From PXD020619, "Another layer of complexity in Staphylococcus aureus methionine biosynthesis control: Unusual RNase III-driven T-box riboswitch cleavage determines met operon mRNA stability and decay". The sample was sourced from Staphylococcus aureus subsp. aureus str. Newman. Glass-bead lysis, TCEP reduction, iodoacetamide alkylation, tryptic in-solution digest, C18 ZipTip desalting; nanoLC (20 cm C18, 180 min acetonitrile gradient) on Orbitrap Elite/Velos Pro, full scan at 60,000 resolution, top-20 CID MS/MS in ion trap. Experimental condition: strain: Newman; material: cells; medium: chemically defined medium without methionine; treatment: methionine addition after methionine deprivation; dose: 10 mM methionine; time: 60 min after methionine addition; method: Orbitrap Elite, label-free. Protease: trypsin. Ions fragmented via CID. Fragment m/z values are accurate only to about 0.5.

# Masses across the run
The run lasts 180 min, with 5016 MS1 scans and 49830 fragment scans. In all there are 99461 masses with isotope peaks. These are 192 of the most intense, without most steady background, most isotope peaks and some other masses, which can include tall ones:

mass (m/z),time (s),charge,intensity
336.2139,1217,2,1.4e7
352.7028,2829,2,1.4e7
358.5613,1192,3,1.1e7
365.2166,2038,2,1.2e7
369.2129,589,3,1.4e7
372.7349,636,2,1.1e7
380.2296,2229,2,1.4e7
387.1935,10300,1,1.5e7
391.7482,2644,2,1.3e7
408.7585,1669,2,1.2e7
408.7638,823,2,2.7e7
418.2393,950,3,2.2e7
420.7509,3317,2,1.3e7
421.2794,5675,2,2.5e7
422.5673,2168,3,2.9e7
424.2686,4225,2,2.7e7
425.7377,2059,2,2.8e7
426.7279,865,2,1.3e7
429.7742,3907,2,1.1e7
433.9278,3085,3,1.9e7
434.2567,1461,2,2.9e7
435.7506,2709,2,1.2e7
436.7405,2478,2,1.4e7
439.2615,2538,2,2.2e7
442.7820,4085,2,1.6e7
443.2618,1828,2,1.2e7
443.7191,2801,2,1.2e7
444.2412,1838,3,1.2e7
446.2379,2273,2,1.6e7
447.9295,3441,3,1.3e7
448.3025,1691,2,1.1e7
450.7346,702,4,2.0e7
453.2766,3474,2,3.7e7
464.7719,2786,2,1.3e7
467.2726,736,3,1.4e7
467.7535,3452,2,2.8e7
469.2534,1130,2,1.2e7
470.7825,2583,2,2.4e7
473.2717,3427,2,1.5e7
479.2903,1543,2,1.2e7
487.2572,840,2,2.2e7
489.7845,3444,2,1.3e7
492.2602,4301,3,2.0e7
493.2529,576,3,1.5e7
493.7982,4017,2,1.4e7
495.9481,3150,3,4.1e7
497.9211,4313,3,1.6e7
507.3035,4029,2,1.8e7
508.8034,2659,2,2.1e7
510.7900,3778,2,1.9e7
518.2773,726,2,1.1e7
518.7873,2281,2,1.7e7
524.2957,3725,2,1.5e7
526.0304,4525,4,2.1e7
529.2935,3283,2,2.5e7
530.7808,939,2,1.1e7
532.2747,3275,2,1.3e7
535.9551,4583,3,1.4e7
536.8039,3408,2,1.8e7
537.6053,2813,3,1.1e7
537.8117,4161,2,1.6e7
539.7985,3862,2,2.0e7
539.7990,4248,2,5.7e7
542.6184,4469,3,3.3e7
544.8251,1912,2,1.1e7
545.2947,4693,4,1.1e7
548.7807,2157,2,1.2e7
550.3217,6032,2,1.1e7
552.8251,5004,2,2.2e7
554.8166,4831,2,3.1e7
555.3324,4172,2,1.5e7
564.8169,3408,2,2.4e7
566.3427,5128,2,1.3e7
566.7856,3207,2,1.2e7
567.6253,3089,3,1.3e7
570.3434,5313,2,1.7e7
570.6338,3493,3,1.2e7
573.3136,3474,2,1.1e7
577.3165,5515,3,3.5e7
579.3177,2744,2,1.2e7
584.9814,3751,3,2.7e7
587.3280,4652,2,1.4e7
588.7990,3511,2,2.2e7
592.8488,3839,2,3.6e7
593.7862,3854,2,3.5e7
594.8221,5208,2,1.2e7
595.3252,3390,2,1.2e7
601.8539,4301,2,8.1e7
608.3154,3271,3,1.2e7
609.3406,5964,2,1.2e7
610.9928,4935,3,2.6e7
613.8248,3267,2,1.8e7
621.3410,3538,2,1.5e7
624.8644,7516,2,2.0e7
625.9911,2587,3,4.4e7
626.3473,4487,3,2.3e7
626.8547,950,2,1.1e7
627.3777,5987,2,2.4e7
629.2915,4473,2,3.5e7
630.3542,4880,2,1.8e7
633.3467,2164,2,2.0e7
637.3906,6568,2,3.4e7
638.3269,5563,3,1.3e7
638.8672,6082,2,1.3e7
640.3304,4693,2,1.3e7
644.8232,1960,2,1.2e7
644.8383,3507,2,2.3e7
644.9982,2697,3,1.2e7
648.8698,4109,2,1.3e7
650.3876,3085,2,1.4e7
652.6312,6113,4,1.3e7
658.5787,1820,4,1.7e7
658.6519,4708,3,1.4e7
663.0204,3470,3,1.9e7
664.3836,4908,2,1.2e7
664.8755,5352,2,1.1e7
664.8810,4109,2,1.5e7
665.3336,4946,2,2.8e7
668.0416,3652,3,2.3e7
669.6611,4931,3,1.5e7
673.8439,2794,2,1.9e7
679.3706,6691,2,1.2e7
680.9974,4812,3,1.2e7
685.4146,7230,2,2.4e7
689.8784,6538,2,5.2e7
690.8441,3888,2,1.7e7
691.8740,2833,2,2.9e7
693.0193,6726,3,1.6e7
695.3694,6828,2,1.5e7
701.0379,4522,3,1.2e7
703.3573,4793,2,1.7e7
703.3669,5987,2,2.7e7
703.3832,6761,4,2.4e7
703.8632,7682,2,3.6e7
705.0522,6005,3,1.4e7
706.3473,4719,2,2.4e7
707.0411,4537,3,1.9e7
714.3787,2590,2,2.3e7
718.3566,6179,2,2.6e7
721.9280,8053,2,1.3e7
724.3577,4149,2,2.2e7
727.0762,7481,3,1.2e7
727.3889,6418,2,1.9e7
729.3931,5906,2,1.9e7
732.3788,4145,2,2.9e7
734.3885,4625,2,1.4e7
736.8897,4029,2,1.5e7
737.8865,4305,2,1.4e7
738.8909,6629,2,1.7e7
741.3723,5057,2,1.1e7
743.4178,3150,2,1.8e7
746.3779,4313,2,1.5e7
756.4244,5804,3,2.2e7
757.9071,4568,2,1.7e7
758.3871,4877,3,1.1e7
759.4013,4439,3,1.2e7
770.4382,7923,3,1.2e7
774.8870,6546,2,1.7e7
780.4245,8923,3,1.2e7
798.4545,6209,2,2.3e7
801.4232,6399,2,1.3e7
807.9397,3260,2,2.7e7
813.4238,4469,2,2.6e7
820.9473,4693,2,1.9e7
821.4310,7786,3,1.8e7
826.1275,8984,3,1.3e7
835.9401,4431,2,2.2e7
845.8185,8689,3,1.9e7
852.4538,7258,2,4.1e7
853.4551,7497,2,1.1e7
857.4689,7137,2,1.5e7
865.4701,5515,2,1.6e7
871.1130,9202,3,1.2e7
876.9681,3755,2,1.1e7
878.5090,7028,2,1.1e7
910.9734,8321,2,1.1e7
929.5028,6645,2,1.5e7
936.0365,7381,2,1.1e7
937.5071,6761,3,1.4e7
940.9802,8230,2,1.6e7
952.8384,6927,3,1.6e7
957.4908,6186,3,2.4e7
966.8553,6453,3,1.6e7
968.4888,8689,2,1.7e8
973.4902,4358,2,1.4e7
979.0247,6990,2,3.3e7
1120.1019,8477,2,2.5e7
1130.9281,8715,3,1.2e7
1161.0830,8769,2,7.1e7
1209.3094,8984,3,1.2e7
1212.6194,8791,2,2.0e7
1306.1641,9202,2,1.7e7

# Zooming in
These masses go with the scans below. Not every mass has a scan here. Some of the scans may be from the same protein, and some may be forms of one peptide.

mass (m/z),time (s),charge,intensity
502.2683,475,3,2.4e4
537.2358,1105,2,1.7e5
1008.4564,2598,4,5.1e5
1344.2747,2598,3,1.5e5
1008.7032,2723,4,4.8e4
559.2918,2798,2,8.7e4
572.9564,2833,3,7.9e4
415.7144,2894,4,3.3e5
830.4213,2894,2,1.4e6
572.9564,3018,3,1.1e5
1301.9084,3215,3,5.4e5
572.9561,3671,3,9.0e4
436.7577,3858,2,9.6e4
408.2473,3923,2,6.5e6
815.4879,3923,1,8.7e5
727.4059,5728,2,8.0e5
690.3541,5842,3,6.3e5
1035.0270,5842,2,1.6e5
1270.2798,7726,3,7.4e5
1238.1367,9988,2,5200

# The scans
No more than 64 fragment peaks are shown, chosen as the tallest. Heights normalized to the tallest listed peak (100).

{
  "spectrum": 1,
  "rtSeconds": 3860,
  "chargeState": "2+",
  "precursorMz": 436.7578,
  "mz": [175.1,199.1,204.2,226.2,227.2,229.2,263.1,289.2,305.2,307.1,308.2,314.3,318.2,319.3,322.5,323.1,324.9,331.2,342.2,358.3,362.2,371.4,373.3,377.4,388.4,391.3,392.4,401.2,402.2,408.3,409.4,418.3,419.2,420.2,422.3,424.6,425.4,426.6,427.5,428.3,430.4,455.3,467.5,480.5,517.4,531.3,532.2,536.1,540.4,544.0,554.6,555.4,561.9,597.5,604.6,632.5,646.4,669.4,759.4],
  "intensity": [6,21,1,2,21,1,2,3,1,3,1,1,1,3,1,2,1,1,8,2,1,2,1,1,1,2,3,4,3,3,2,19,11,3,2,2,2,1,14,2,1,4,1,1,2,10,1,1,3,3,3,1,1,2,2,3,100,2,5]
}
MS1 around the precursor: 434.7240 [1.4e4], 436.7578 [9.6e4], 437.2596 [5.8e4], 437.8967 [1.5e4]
Peak labels: none made
Candidate: unassigned

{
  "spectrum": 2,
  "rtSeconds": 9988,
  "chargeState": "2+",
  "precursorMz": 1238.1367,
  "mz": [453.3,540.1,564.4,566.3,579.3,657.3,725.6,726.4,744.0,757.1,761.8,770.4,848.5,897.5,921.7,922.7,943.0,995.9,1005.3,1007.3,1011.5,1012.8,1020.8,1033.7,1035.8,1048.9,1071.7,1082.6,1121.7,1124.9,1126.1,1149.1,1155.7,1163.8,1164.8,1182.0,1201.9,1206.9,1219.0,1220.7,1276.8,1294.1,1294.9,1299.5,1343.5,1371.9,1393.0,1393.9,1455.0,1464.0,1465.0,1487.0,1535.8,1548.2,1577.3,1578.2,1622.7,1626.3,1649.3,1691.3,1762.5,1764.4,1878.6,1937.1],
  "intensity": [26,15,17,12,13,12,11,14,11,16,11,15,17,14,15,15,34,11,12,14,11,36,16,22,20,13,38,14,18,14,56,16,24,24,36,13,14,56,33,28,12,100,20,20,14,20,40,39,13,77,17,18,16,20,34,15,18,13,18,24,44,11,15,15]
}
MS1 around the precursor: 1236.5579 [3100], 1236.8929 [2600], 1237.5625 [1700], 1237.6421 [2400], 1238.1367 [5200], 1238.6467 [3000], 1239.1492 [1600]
Peak labels: 921.7 y8; 1020.8 y9 +V; 1206.9 y11 +GE; 1294.1 y12 +S; 1393.0 y13 +V; 1464.0 y14 +A; 1577.3 y15 +I; 1182.0 b12; 1455.0 b15 +SGE; 1276.8 y12-NH3; 1294.9 y12 iso1; 1393.9 y13 iso1; 1465.0 y14 iso1; 1578.2 y15 iso1
Candidate: QGVQGISDLIAVSGEVNLDFADVK isolated at M+1 [fairly high, 90%]
From: Cell division protein FtsZ (ftsZ, P0A031)

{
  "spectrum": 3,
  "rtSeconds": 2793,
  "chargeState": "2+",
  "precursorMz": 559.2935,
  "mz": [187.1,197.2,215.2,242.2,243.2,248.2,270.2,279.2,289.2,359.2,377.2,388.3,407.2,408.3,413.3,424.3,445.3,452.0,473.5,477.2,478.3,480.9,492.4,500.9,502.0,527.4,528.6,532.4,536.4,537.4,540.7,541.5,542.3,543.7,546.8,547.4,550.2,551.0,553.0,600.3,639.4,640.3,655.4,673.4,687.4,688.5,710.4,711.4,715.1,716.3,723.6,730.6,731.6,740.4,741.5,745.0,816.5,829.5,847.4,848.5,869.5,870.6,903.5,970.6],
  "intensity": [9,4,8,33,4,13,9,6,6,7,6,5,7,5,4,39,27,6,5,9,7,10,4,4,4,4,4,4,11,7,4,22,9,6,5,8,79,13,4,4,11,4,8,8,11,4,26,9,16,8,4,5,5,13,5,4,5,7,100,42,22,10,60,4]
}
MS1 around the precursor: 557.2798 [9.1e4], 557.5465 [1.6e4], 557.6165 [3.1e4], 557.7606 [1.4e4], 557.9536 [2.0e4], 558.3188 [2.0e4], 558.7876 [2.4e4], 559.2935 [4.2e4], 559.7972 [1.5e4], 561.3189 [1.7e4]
Peak labels: 289.2 y2 +NR; 388.3 y3 +V; 445.3 y4 +G; 687.4 y6 +EI; 816.5 y7 +E; 903.5 y8 +S; 215.2 b2 +TL; 673.4 b6; 829.5 b8 +GV; 197.2 b2-H2O; 413.3 b4-H2O; 655.4 b6-H2O; 187.1 a2; 550.2 prec-H2O++; 688.5 y6 iso1
Candidate: TLSEEIGVNR [high, 99%]
From: Helix-turn-helix domain-containing protein (G0Z31_05405, A0A7D5TJS3)

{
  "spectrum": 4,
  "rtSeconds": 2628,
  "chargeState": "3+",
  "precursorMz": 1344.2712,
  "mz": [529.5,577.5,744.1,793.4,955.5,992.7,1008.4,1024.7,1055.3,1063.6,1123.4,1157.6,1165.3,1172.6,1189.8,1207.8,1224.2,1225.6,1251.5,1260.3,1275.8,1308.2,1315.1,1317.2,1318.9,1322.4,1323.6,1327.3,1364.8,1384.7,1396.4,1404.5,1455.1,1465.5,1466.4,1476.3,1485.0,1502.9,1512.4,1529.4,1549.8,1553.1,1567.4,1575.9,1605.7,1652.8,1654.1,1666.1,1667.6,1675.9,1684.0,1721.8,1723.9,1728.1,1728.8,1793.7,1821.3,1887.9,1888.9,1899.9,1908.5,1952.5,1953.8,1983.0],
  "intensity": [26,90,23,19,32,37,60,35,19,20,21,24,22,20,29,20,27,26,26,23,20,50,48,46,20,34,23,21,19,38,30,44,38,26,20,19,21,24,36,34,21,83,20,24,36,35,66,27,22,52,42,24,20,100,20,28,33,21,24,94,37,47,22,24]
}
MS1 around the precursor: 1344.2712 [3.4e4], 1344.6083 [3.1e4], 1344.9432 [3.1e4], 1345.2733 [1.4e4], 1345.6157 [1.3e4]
Peak labels: 577.5 y5; 793.4 y7 +TD; 992.7 y9 +QA; 1063.6 y10 +A; 1654.1 y16; 1887.9 y18 +SF; 1260.3 y24++; 1317.2 y25++ +N; 1404.5 y27++ +SS; 1455.1 y28++ +T; 1684.0 y33++; 1908.5 y38++; 1189.8 b24++; 1728.1 b35++; 1821.3 b37++ +SV; 1165.3 y22-H2O++; 1502.9 y29-H2O++; 1207.8 b13-NH3; 1008.4 b21++ or y29+++; 1485.0 b30++ or a16; 1888.9 y18 iso1
Candidate: KSGSTGFGTSVNTSSNATSKDESFTSNSSNAQATDSVSER [fairly high, 90%]
From: Cell division protein FtsZ (ftsZ, P0A031)

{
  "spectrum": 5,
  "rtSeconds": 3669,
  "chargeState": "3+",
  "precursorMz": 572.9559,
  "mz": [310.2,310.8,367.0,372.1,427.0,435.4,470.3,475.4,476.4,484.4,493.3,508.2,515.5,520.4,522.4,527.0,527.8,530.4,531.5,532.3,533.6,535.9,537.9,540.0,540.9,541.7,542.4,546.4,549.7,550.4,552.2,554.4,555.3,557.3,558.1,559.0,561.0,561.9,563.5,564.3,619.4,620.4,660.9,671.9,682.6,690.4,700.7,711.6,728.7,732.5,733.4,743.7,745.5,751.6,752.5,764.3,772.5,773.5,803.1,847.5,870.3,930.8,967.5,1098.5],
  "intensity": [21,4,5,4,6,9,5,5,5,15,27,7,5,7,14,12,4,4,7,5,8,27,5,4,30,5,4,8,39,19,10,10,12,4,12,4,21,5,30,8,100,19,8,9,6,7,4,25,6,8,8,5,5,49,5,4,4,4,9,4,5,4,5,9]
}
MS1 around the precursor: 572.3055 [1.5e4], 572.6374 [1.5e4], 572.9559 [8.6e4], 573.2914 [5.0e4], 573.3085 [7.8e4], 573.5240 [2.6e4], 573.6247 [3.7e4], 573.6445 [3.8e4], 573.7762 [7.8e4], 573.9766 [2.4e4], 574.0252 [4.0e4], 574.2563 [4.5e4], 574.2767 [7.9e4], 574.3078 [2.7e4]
Peak labels: 435.4 y3 +FIR; 522.4 y4 +S; 619.4 y5 +P; 310.2 y5++; 732.5 y6 +I; 847.5 y7 +D; 546.4 y9++ +ED; 660.9 y11++ +TK; 711.6 y12++ +T; 870.3 b7; 493.3 b8++ +D; 1098.5 b9 +I; 549.7 b9++; 484.4 b8-H2O++; 540.9 b9-H2O++; 620.4 y5 iso1
Candidate: [Carbamidomethyl]-THTTKEDDIPSFIR [low, 60%]; alternatively TH[Carbamidomethyl]TTKEDDIPSFIR [very low, 15%]
Positional isomers that this scan does not fully resolve.
From: Cell division protein FtsZ (ftsZ, P0A031), if the peptide is right

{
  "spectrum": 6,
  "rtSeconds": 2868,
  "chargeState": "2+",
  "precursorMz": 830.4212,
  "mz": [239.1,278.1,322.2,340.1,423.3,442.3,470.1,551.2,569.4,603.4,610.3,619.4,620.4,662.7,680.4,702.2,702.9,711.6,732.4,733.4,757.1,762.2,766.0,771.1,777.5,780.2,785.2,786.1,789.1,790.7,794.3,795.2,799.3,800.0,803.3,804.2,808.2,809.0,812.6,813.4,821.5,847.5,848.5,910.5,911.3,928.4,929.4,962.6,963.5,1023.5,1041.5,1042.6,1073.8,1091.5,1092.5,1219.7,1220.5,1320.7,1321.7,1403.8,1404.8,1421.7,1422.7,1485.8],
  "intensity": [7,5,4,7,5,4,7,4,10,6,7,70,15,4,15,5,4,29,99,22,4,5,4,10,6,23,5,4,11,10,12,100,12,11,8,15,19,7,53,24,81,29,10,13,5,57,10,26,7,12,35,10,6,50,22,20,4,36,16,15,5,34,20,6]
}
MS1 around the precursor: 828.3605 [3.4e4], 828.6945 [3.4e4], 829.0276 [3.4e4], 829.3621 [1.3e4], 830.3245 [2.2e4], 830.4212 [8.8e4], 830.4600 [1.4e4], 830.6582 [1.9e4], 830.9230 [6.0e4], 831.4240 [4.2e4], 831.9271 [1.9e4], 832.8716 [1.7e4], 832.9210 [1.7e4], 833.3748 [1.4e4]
Peak labels: 619.4 y5; 732.4 y6 +I; 847.5 y7 +D; 962.6 y8 +D; 1091.5 y9 +E; 1219.7 y10 +K; 610.3 y10++; 1320.7 y11 +T; 1421.7 y12 +T; 711.6 y12++; 780.2 y13++ +H; 239.1 b2 +TH; 340.1 b3 +T; 569.4 b5 +TK; 813.4 b7 +ED; 928.4 b8 +D; 1041.5 b9 +I; 1485.8 b13; 1403.8 y12-H2O; 771.1 y13-H2O++; 322.2 b3-H2O; 423.3 b4-H2O; 551.2 b5-H2O; 680.4 b6-H2O; 910.5 b8-H2O; 1023.5 b9-H2O; 821.5 prec-H2O++; 620.4 y5 iso1; 733.4 y6 iso1; 848.5 y7 iso1; 929.4 b8 iso1; 963.5 y8 iso1; 1042.6 b9 iso1; 1092.5 y9 iso1; 1220.5 y10 iso1; 1321.7 y11 iso1; 1422.7 y12 iso1
Candidate: THTTKEDDIPSFIR [high, 99%]
From: Cell division protein FtsZ (ftsZ, P0A031)

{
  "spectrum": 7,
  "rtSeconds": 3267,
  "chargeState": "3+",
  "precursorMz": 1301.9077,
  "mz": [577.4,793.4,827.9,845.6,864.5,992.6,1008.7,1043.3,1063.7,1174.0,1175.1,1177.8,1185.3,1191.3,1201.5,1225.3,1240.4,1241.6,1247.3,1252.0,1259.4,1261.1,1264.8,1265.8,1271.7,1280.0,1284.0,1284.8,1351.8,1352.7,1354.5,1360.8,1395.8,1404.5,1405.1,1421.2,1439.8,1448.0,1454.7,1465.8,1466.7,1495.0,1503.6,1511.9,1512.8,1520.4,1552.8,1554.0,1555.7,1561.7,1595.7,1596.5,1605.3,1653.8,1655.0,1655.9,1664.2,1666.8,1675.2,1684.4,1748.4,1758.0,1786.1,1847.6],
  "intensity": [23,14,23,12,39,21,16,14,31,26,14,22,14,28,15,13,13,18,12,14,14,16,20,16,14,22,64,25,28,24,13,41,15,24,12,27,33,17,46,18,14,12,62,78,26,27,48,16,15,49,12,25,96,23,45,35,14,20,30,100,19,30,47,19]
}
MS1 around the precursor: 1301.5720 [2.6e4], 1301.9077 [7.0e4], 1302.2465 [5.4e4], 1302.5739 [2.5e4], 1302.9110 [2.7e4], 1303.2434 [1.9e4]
Peak labels: 577.4 y5; 793.4 y7 +TD; 864.5 y8 +A; 992.6 y9 +Q; 1063.7 y10 +A; 1177.8 y11 +N; 1264.8 y12 +S; 1351.8 y13 +S; 1465.8 y14 +N; 1552.8 y15 +S; 1653.8 y16 +T; 1174.0 y22++; 1360.8 y26++; 1404.5 y27++ +S; 1454.7 y28++ +T; 1561.7 y30++ +VN[Deamidated]; 1605.3 y31++ +S; 1684.4 y33++ +GT; 1786.1 y35++ +GF; 1271.7 b14; 1421.2 b29++; 1664.2 b34++; 1596.5 y31-H2O++; 1439.8 b16-NH3; 1748.4 b36-H2O++; 1511.9 b31-H2O++ or y29++; 1265.8 y12 iso1; 1352.7 y13 iso1; 1466.7 y14 iso1; 1554.0 y15 iso1
Candidate: SGSTGFGTSVN[Deamidated]TSSNATSKDESFTSNSSNAQATDSVSER [low, 45%]; alternatively SGSTGFGTSVNTSSN[Deamidated]ATSKDESFTSNSSNAQATDSVSER [very low, 30%]; alternatively SGSTGFGTSVNTSSNATSKDESFTSN[Deamidated]SSNAQATDSVSER [very low, 10%]
Positional isomers that this scan does not fully resolve.
From: Cell division protein FtsZ (ftsZ, P0A031)

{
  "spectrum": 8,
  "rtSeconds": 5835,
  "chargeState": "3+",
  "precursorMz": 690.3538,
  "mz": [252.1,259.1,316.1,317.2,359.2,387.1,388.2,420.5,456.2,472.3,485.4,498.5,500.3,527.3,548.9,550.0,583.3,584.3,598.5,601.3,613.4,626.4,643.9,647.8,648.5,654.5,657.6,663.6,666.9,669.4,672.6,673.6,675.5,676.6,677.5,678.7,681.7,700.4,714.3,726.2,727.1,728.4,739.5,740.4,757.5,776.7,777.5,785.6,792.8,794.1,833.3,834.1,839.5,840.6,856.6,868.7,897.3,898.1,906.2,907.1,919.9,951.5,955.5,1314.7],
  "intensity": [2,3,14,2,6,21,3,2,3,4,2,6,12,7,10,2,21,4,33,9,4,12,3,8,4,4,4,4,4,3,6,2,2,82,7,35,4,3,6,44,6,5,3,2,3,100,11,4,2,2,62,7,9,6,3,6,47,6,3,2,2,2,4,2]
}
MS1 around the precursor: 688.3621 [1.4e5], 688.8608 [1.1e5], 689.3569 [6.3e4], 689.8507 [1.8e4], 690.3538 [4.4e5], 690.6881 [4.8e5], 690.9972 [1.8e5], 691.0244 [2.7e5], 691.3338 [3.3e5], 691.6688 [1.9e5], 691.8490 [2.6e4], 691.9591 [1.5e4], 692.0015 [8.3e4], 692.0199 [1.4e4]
Peak labels: 839.5 y7; 548.9 y9++ +TR; 598.5 y10++ +V; 647.8 y11++ +V; 676.6 y12++ +G; 726.2 y13++ +V; 776.7 y14++ +T; 833.3 y15++ +L; 868.7 y16++ +A; 897.3 y17++ +G; 259.1 b2-H2O; 316.1 b3-H2O; 387.1 b4-H2O; 500.3 b5-H2O; 601.3 b6-H2O; 700.4 b7-H2O; 955.5 b10-H2O; 388.2 b4-H2O iso1; 840.6 y7 iso1
Candidate: EM[Oxidation]GALTVGVVTRPFSFEGR [high, 99%]
From: Cell division protein FtsZ (ftsZ, P0A031)

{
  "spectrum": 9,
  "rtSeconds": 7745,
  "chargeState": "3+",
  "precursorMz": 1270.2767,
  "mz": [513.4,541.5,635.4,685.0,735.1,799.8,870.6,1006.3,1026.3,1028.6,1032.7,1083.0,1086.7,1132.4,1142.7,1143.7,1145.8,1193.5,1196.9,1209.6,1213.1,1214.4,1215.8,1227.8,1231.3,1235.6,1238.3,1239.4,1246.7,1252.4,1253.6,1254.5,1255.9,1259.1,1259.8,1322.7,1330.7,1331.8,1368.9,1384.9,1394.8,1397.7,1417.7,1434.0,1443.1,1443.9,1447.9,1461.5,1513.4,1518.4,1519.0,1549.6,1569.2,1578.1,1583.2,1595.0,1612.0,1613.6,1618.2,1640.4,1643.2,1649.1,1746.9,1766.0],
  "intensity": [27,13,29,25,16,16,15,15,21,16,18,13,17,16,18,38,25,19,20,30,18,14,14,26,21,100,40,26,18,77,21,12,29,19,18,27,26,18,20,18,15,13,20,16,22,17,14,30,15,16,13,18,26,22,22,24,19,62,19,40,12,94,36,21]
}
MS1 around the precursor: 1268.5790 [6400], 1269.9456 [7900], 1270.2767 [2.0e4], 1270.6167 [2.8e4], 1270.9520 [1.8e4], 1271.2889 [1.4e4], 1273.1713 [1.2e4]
Peak labels: 513.4 y5; 870.6 y10; 1028.6 y12 +GT; 1142.7 y14 +GG; 1417.7 y17 +SGM; 1397.7 y30++; 1583.2 y33++ +EQ[Deamidated]I; 1443.9 b13; 1196.9 b22++; 1549.6 b31++; 1578.1 b32++ +G; 1613.6 b33++ +A; 1649.1 b34++ +A; 1746.9 b36++ +PV; 1461.5 b29-H2O++; 1231.3 b23-H2O++ or y27-H2O++; 1259.8 b11 or b24-H2O++; 1330.7 y16 or b12; 1519.0 y32++ or y18
Candidate: AAEESREQ[Deamidated]IEDAIQGADMVFVTSGMGGGTGTGAAPVVAK [very low, 20%]; alternatively AAEESREQIEDAIQ[Deamidated]GADMVFVTSGMGGGTGTGAAPVVAK [very low, 15%]; alternatively AAEESREQIEDAIQGADMVFVTSGMGGGTGTGAAPVVAK isolated at M+1 [very low, 5%]
From: Cell division protein FtsZ (ftsZ, P0A031), if the peptide is right

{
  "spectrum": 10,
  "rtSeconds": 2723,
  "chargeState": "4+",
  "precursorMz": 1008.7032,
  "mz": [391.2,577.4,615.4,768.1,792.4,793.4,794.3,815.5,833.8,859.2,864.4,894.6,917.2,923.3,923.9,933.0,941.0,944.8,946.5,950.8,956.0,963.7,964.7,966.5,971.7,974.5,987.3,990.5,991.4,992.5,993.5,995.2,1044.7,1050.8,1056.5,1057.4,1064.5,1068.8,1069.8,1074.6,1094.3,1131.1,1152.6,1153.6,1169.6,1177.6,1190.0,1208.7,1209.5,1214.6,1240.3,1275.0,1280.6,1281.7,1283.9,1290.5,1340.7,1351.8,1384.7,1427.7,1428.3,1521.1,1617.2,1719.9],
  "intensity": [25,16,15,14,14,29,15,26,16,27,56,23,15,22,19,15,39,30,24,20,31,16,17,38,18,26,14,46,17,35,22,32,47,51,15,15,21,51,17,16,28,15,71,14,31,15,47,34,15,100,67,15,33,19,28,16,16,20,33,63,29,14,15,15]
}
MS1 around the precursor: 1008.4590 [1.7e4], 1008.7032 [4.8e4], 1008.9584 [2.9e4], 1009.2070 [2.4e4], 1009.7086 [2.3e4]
Peak labels: 391.2 y3 +SER; 577.4 y5 +SV; 793.4 y7 +TD; 864.4 y8 +A; 992.5 y9 +Q; 1177.6 y11 +NA; 1351.8 y13 +SS; 1131.1 y21++; 792.4 b17++; 950.8 b20++ +TSK; 1190.0 b24++; 1240.3 b25++ +T; 1283.9 b26++ +S; 894.6 b27+++ +N[Deamidated]; 1384.7 b28++ +S; 1428.3 b29++ +S; 990.5 b30+++ +N; 1521.1 b31++ +A; 1152.6 b35+++; 1214.6 b37+++ +SV; 974.5 y9-H2O; 794.3 y7 iso1; 993.5 y9 iso1
Candidate: KSGSTGFGTSVNTSSNATSKDESFTSN[Deamidated]SSNAQATDSVSER [very low, 20%]; alternatively KSGSTGFGTSVN[Deamidated]TSSNATSKDESFTSNSSNAQATDSVSER [very low, 15%]; alternatively KSGSTGFGTSVNTSSN[Deamidated]ATSKDESFTSNSSNAQATDSVSER [very low, 10%]; alternatively KSGSTGFGTSVNTSSNATSKDESFTSNSSNAQ[Deamidated]ATDSVSER [very low, 10%]
Positional isomers that this scan does not fully resolve.
From: Cell division protein FtsZ (ftsZ, P0A031), if the peptide is right

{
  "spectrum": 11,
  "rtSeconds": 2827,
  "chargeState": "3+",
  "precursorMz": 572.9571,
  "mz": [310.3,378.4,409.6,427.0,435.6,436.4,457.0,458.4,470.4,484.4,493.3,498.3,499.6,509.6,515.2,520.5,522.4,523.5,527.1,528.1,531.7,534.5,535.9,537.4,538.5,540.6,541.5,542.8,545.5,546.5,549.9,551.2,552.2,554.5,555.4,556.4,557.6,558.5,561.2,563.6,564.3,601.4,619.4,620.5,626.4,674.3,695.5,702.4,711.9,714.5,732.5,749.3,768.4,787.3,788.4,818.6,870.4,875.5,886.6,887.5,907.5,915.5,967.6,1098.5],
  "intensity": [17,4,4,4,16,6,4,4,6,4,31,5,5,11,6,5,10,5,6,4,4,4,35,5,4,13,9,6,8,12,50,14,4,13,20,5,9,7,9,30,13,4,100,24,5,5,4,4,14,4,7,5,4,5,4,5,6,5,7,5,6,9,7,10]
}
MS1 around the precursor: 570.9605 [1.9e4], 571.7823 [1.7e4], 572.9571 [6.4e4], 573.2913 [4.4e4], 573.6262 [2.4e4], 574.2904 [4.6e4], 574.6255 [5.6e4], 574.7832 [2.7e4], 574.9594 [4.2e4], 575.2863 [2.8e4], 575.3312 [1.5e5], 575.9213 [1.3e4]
Against scan 6, this peptide measures about 57.02 Da heavier. Shared peaks include scan 6's y5 and y6. Shifted by that mass: scan 6's b5 to 626.4, b7 to 870.4, b9 to 1098.5.
Peak labels: 522.4 y4; 619.4 y5 +P; 310.3 y5++; 732.5 y6 +I; 546.5 y9++ +EDD; 498.3 b4; 626.4 b5 +K; 870.4 b7 +ED; 493.3 b8++ +D; 1098.5 b9 +I; 549.9 b9++; 714.5 y6-H2O; 620.5 y5 iso1
Candidate: [Carbamidomethyl]-THTTKEDDIPSFIR [low, 60%]; alternatively TH[Carbamidomethyl]TTKEDDIPSFIR [very low, 5%]
Positional isomers that this scan does not fully resolve.
From: Cell division protein FtsZ (ftsZ, P0A031), if the peptide is right

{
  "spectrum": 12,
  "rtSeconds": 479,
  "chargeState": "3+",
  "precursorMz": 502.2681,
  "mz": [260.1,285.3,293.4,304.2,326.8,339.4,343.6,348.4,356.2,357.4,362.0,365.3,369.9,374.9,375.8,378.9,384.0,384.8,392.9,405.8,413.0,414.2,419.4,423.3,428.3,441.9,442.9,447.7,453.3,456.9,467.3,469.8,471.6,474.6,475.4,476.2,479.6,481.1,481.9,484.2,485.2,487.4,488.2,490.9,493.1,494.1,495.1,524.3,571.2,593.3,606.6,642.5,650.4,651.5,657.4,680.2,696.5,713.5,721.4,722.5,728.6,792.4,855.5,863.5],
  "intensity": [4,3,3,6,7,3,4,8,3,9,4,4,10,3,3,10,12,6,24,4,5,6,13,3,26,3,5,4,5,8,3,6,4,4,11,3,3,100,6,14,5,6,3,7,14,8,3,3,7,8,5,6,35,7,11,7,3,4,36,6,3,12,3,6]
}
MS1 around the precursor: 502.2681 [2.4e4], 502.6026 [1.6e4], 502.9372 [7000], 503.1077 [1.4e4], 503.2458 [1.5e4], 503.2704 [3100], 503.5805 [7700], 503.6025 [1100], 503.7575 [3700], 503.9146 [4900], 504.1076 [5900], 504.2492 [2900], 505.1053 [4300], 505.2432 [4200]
Peak labels: 365.3 y3 +AM[Oxidation]K; 593.3 y5 +VE; 650.4 y6 +G; 721.4 y7 +A; 792.4 y8 +A; 863.5 y9 +A; 285.3 b2 +KR; 357.4 b6++; 392.9 b7++ +A; 855.5 b8 +A; 428.3 b8++; 456.9 b9++ +G; 696.5 b6-NH3; 384.0 b7-H2O++; 419.4 b8-H2O++; 651.5 y6 iso1; 722.5 y7 iso1
Candidate: KRQTQAAAGVEAM[Oxidation]K [high, 99%]
From: Cell division protein FtsZ (ftsZ, P0A031)

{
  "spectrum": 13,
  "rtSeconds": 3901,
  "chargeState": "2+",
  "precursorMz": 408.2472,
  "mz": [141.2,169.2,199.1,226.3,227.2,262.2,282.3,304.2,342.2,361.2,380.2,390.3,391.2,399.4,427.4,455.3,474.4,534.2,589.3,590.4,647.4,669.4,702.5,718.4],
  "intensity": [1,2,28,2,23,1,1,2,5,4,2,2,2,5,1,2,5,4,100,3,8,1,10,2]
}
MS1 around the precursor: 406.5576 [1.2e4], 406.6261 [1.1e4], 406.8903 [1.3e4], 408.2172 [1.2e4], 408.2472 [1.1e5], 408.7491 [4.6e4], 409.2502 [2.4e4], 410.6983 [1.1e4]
Peak labels: 262.2 y2 +DK; 361.2 y3 +V; 474.4 y4 +I; 589.3 y5 +D; 702.5 y6 +L; 227.2 b2 +LL; 342.2 b3 +D; 455.3 b4 +I; 669.4 b6 +VD; 199.1 a2; 399.4 prec-H2O++; 590.4 y5 iso1
Candidate: LLDIVDK [high, 99%]
From: Cell division protein FtsZ (ftsZ, P0A031)

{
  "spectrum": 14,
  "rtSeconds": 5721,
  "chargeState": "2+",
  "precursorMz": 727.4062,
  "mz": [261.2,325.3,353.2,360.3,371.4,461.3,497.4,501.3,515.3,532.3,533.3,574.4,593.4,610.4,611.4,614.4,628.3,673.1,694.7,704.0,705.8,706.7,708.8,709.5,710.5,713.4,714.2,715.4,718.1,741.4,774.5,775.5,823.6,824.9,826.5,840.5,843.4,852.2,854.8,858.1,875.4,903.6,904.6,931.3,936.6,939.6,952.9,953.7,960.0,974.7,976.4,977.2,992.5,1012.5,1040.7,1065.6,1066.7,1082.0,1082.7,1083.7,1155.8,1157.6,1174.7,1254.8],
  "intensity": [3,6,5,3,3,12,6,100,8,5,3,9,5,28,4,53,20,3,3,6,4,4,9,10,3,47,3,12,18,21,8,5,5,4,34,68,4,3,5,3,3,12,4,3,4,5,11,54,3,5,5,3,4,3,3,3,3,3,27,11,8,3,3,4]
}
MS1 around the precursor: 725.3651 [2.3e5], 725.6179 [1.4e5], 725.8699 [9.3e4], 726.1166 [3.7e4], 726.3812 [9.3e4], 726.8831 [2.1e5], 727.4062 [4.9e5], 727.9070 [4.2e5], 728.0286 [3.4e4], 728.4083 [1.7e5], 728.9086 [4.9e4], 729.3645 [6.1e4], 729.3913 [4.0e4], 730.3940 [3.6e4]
Peak labels: 501.3 y4; 614.4 y5 +I; 713.4 y6 +V; 826.5 y7 +I; 939.6 y8 +L; 1040.7 y9 +T; 1155.8 y10 +D; 1254.8 y11 +V; 515.3 b5; 628.3 b6 +L; 741.4 b7 +I; 840.5 b8 +V; 953.7 b9 +I; 461.3 y8-H2O++; 497.4 b5-H2O; 610.4 b6-H2O; 611.4 b6-H2O iso1
Candidate: [Carbamidomethyl]-AAVDTLIVIPNDR [medium, 70%]
From: Cell division protein FtsZ (ftsZ, P0A031), if the peptide is right

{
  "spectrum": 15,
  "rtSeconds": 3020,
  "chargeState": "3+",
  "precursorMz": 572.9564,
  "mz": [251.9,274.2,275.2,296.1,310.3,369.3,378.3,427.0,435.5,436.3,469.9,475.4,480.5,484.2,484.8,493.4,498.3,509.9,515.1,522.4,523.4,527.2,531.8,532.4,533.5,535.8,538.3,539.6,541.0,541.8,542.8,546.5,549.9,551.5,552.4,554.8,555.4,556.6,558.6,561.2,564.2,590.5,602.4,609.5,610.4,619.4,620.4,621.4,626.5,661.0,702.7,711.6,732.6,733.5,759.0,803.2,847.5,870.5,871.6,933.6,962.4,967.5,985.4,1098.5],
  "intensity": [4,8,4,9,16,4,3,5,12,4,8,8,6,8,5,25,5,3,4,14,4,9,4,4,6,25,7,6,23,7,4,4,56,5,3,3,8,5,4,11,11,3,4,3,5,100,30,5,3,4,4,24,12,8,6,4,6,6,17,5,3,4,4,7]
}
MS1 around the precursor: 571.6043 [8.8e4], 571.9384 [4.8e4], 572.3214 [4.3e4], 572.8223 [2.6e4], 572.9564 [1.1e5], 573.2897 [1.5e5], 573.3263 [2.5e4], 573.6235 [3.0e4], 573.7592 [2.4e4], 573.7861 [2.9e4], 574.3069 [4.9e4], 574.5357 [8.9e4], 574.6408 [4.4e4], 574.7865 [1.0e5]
Peak labels: 522.4 y4; 619.4 y5 +P; 310.3 y5++; 732.6 y6 +I; 847.5 y7 +D; 962.4 y8 +D; 546.5 y9++ +E; 610.4 y10++ +K; 661.0 y11++ +T; 711.6 y12++ +T; 296.1 b2 +[Carbamidomethyl]-TH; 498.3 b4 +TT; 626.5 b5 +K; 870.5 b7 +ED; 985.4 b8 +D; 493.4 b8++; 1098.5 b9 +I; 549.9 b9++; 967.5 b8-H2O; 484.2 b8-H2O++; 541.0 b9-H2O++; 369.3 a3; 523.4 y4 iso1; 620.4 y5 iso1
Candidate: [Carbamidomethyl]-THTTKEDDIPSFIR [low, 45%]; alternatively TH[Carbamidomethyl]TTKEDDIPSFIR [very low, 25%]
Positional isomers that this scan does not fully resolve.
From: Cell division protein FtsZ (ftsZ, P0A031), if the peptide is right

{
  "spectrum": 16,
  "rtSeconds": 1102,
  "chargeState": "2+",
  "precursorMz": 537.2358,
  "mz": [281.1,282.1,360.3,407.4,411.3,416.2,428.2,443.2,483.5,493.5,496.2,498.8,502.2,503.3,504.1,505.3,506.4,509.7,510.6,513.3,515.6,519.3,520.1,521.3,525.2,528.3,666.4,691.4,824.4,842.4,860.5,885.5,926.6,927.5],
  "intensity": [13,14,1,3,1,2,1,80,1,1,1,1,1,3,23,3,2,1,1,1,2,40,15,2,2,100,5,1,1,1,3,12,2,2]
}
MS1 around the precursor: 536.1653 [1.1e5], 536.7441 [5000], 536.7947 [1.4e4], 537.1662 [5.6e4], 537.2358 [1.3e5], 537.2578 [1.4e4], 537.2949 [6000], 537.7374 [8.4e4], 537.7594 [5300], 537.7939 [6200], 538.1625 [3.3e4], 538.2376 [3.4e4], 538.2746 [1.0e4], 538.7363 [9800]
Peak labels: 885.5 y7; 443.2 y7++; 416.2 b4-NH3; 528.3 prec-H2O++
Candidate: STPM[Oxidation]M[Oxidation]EAFK [fairly high, 85%]
From: Cell division protein FtsZ (ftsZ, P0A031)

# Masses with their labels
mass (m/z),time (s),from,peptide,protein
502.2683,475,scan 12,KRQTQAAAGVEAM[Oxidation]K,ftsZ
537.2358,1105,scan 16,STPM[Oxidation]M[Oxidation]EAFK,ftsZ
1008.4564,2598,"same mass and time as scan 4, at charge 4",KSGSTGFGTSVNTSSNATSKDESFTSNSSNAQATDSVSER,ftsZ
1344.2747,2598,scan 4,KSGSTGFGTSVNTSSNATSKDESFTSNSSNAQATDSVSER,ftsZ
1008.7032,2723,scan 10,KSGSTGFGTSVNTSSNATSKDESFTSN[Deamidated]SSNAQATDSVSER (only a guess),"ftsZ, if the peptide is right"
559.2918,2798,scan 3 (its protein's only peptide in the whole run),TLSEEIGVNR,Helix-turn-helix domain-containing protein (A0A7D5TJS3) (rests on one peptide)
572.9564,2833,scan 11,[Carbamidomethyl]-THTTKEDDIPSFIR (uncertain),"ftsZ, if the peptide is right"
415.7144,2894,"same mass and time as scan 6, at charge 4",THTTKEDDIPSFIR,ftsZ
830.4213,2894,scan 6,THTTKEDDIPSFIR,ftsZ
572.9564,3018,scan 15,[Carbamidomethyl]-THTTKEDDIPSFIR (only a guess),"ftsZ, if the peptide is right"
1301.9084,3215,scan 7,SGSTGFGTSVN[Deamidated]TSSNATSKDESFTSNSSNAQATDSVSER (site uncertain),ftsZ
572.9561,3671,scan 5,[Carbamidomethyl]-THTTKEDDIPSFIR (uncertain),"ftsZ, if the peptide is right"
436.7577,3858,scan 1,no label,-
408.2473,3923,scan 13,LLDIVDK,ftsZ
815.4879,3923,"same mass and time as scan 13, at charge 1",LLDIVDK,ftsZ
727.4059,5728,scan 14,[Carbamidomethyl]-AAVDTLIVIPNDR (uncertain),"ftsZ, if the peptide is right"
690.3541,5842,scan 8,EM[Oxidation]GALTVGVVTRPFSFEGR,ftsZ
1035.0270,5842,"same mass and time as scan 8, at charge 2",EM[Oxidation]GALTVGVVTRPFSFEGR,ftsZ
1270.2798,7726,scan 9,AAEESREQ[Deamidated]IEDAIQGADMVFVTSGMGGGTGTGAAPVVAK (only a guess),"ftsZ, if the peptide is right"
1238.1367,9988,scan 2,QGVQGISDLIAVSGEVNLDFADVK isolated at M+1,ftsZ

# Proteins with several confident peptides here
- Scans 2, 4, 6, 7, 8, 12, 13 and 16: 8 peptides of Cell division protein FtsZ (ftsZ, P0A031). These scans cover residues 123-155, 169-184, 192-215 and 325-378 of its 390 residues. Scans 5, 9, 10, 11, 14 and 15 may belong here too.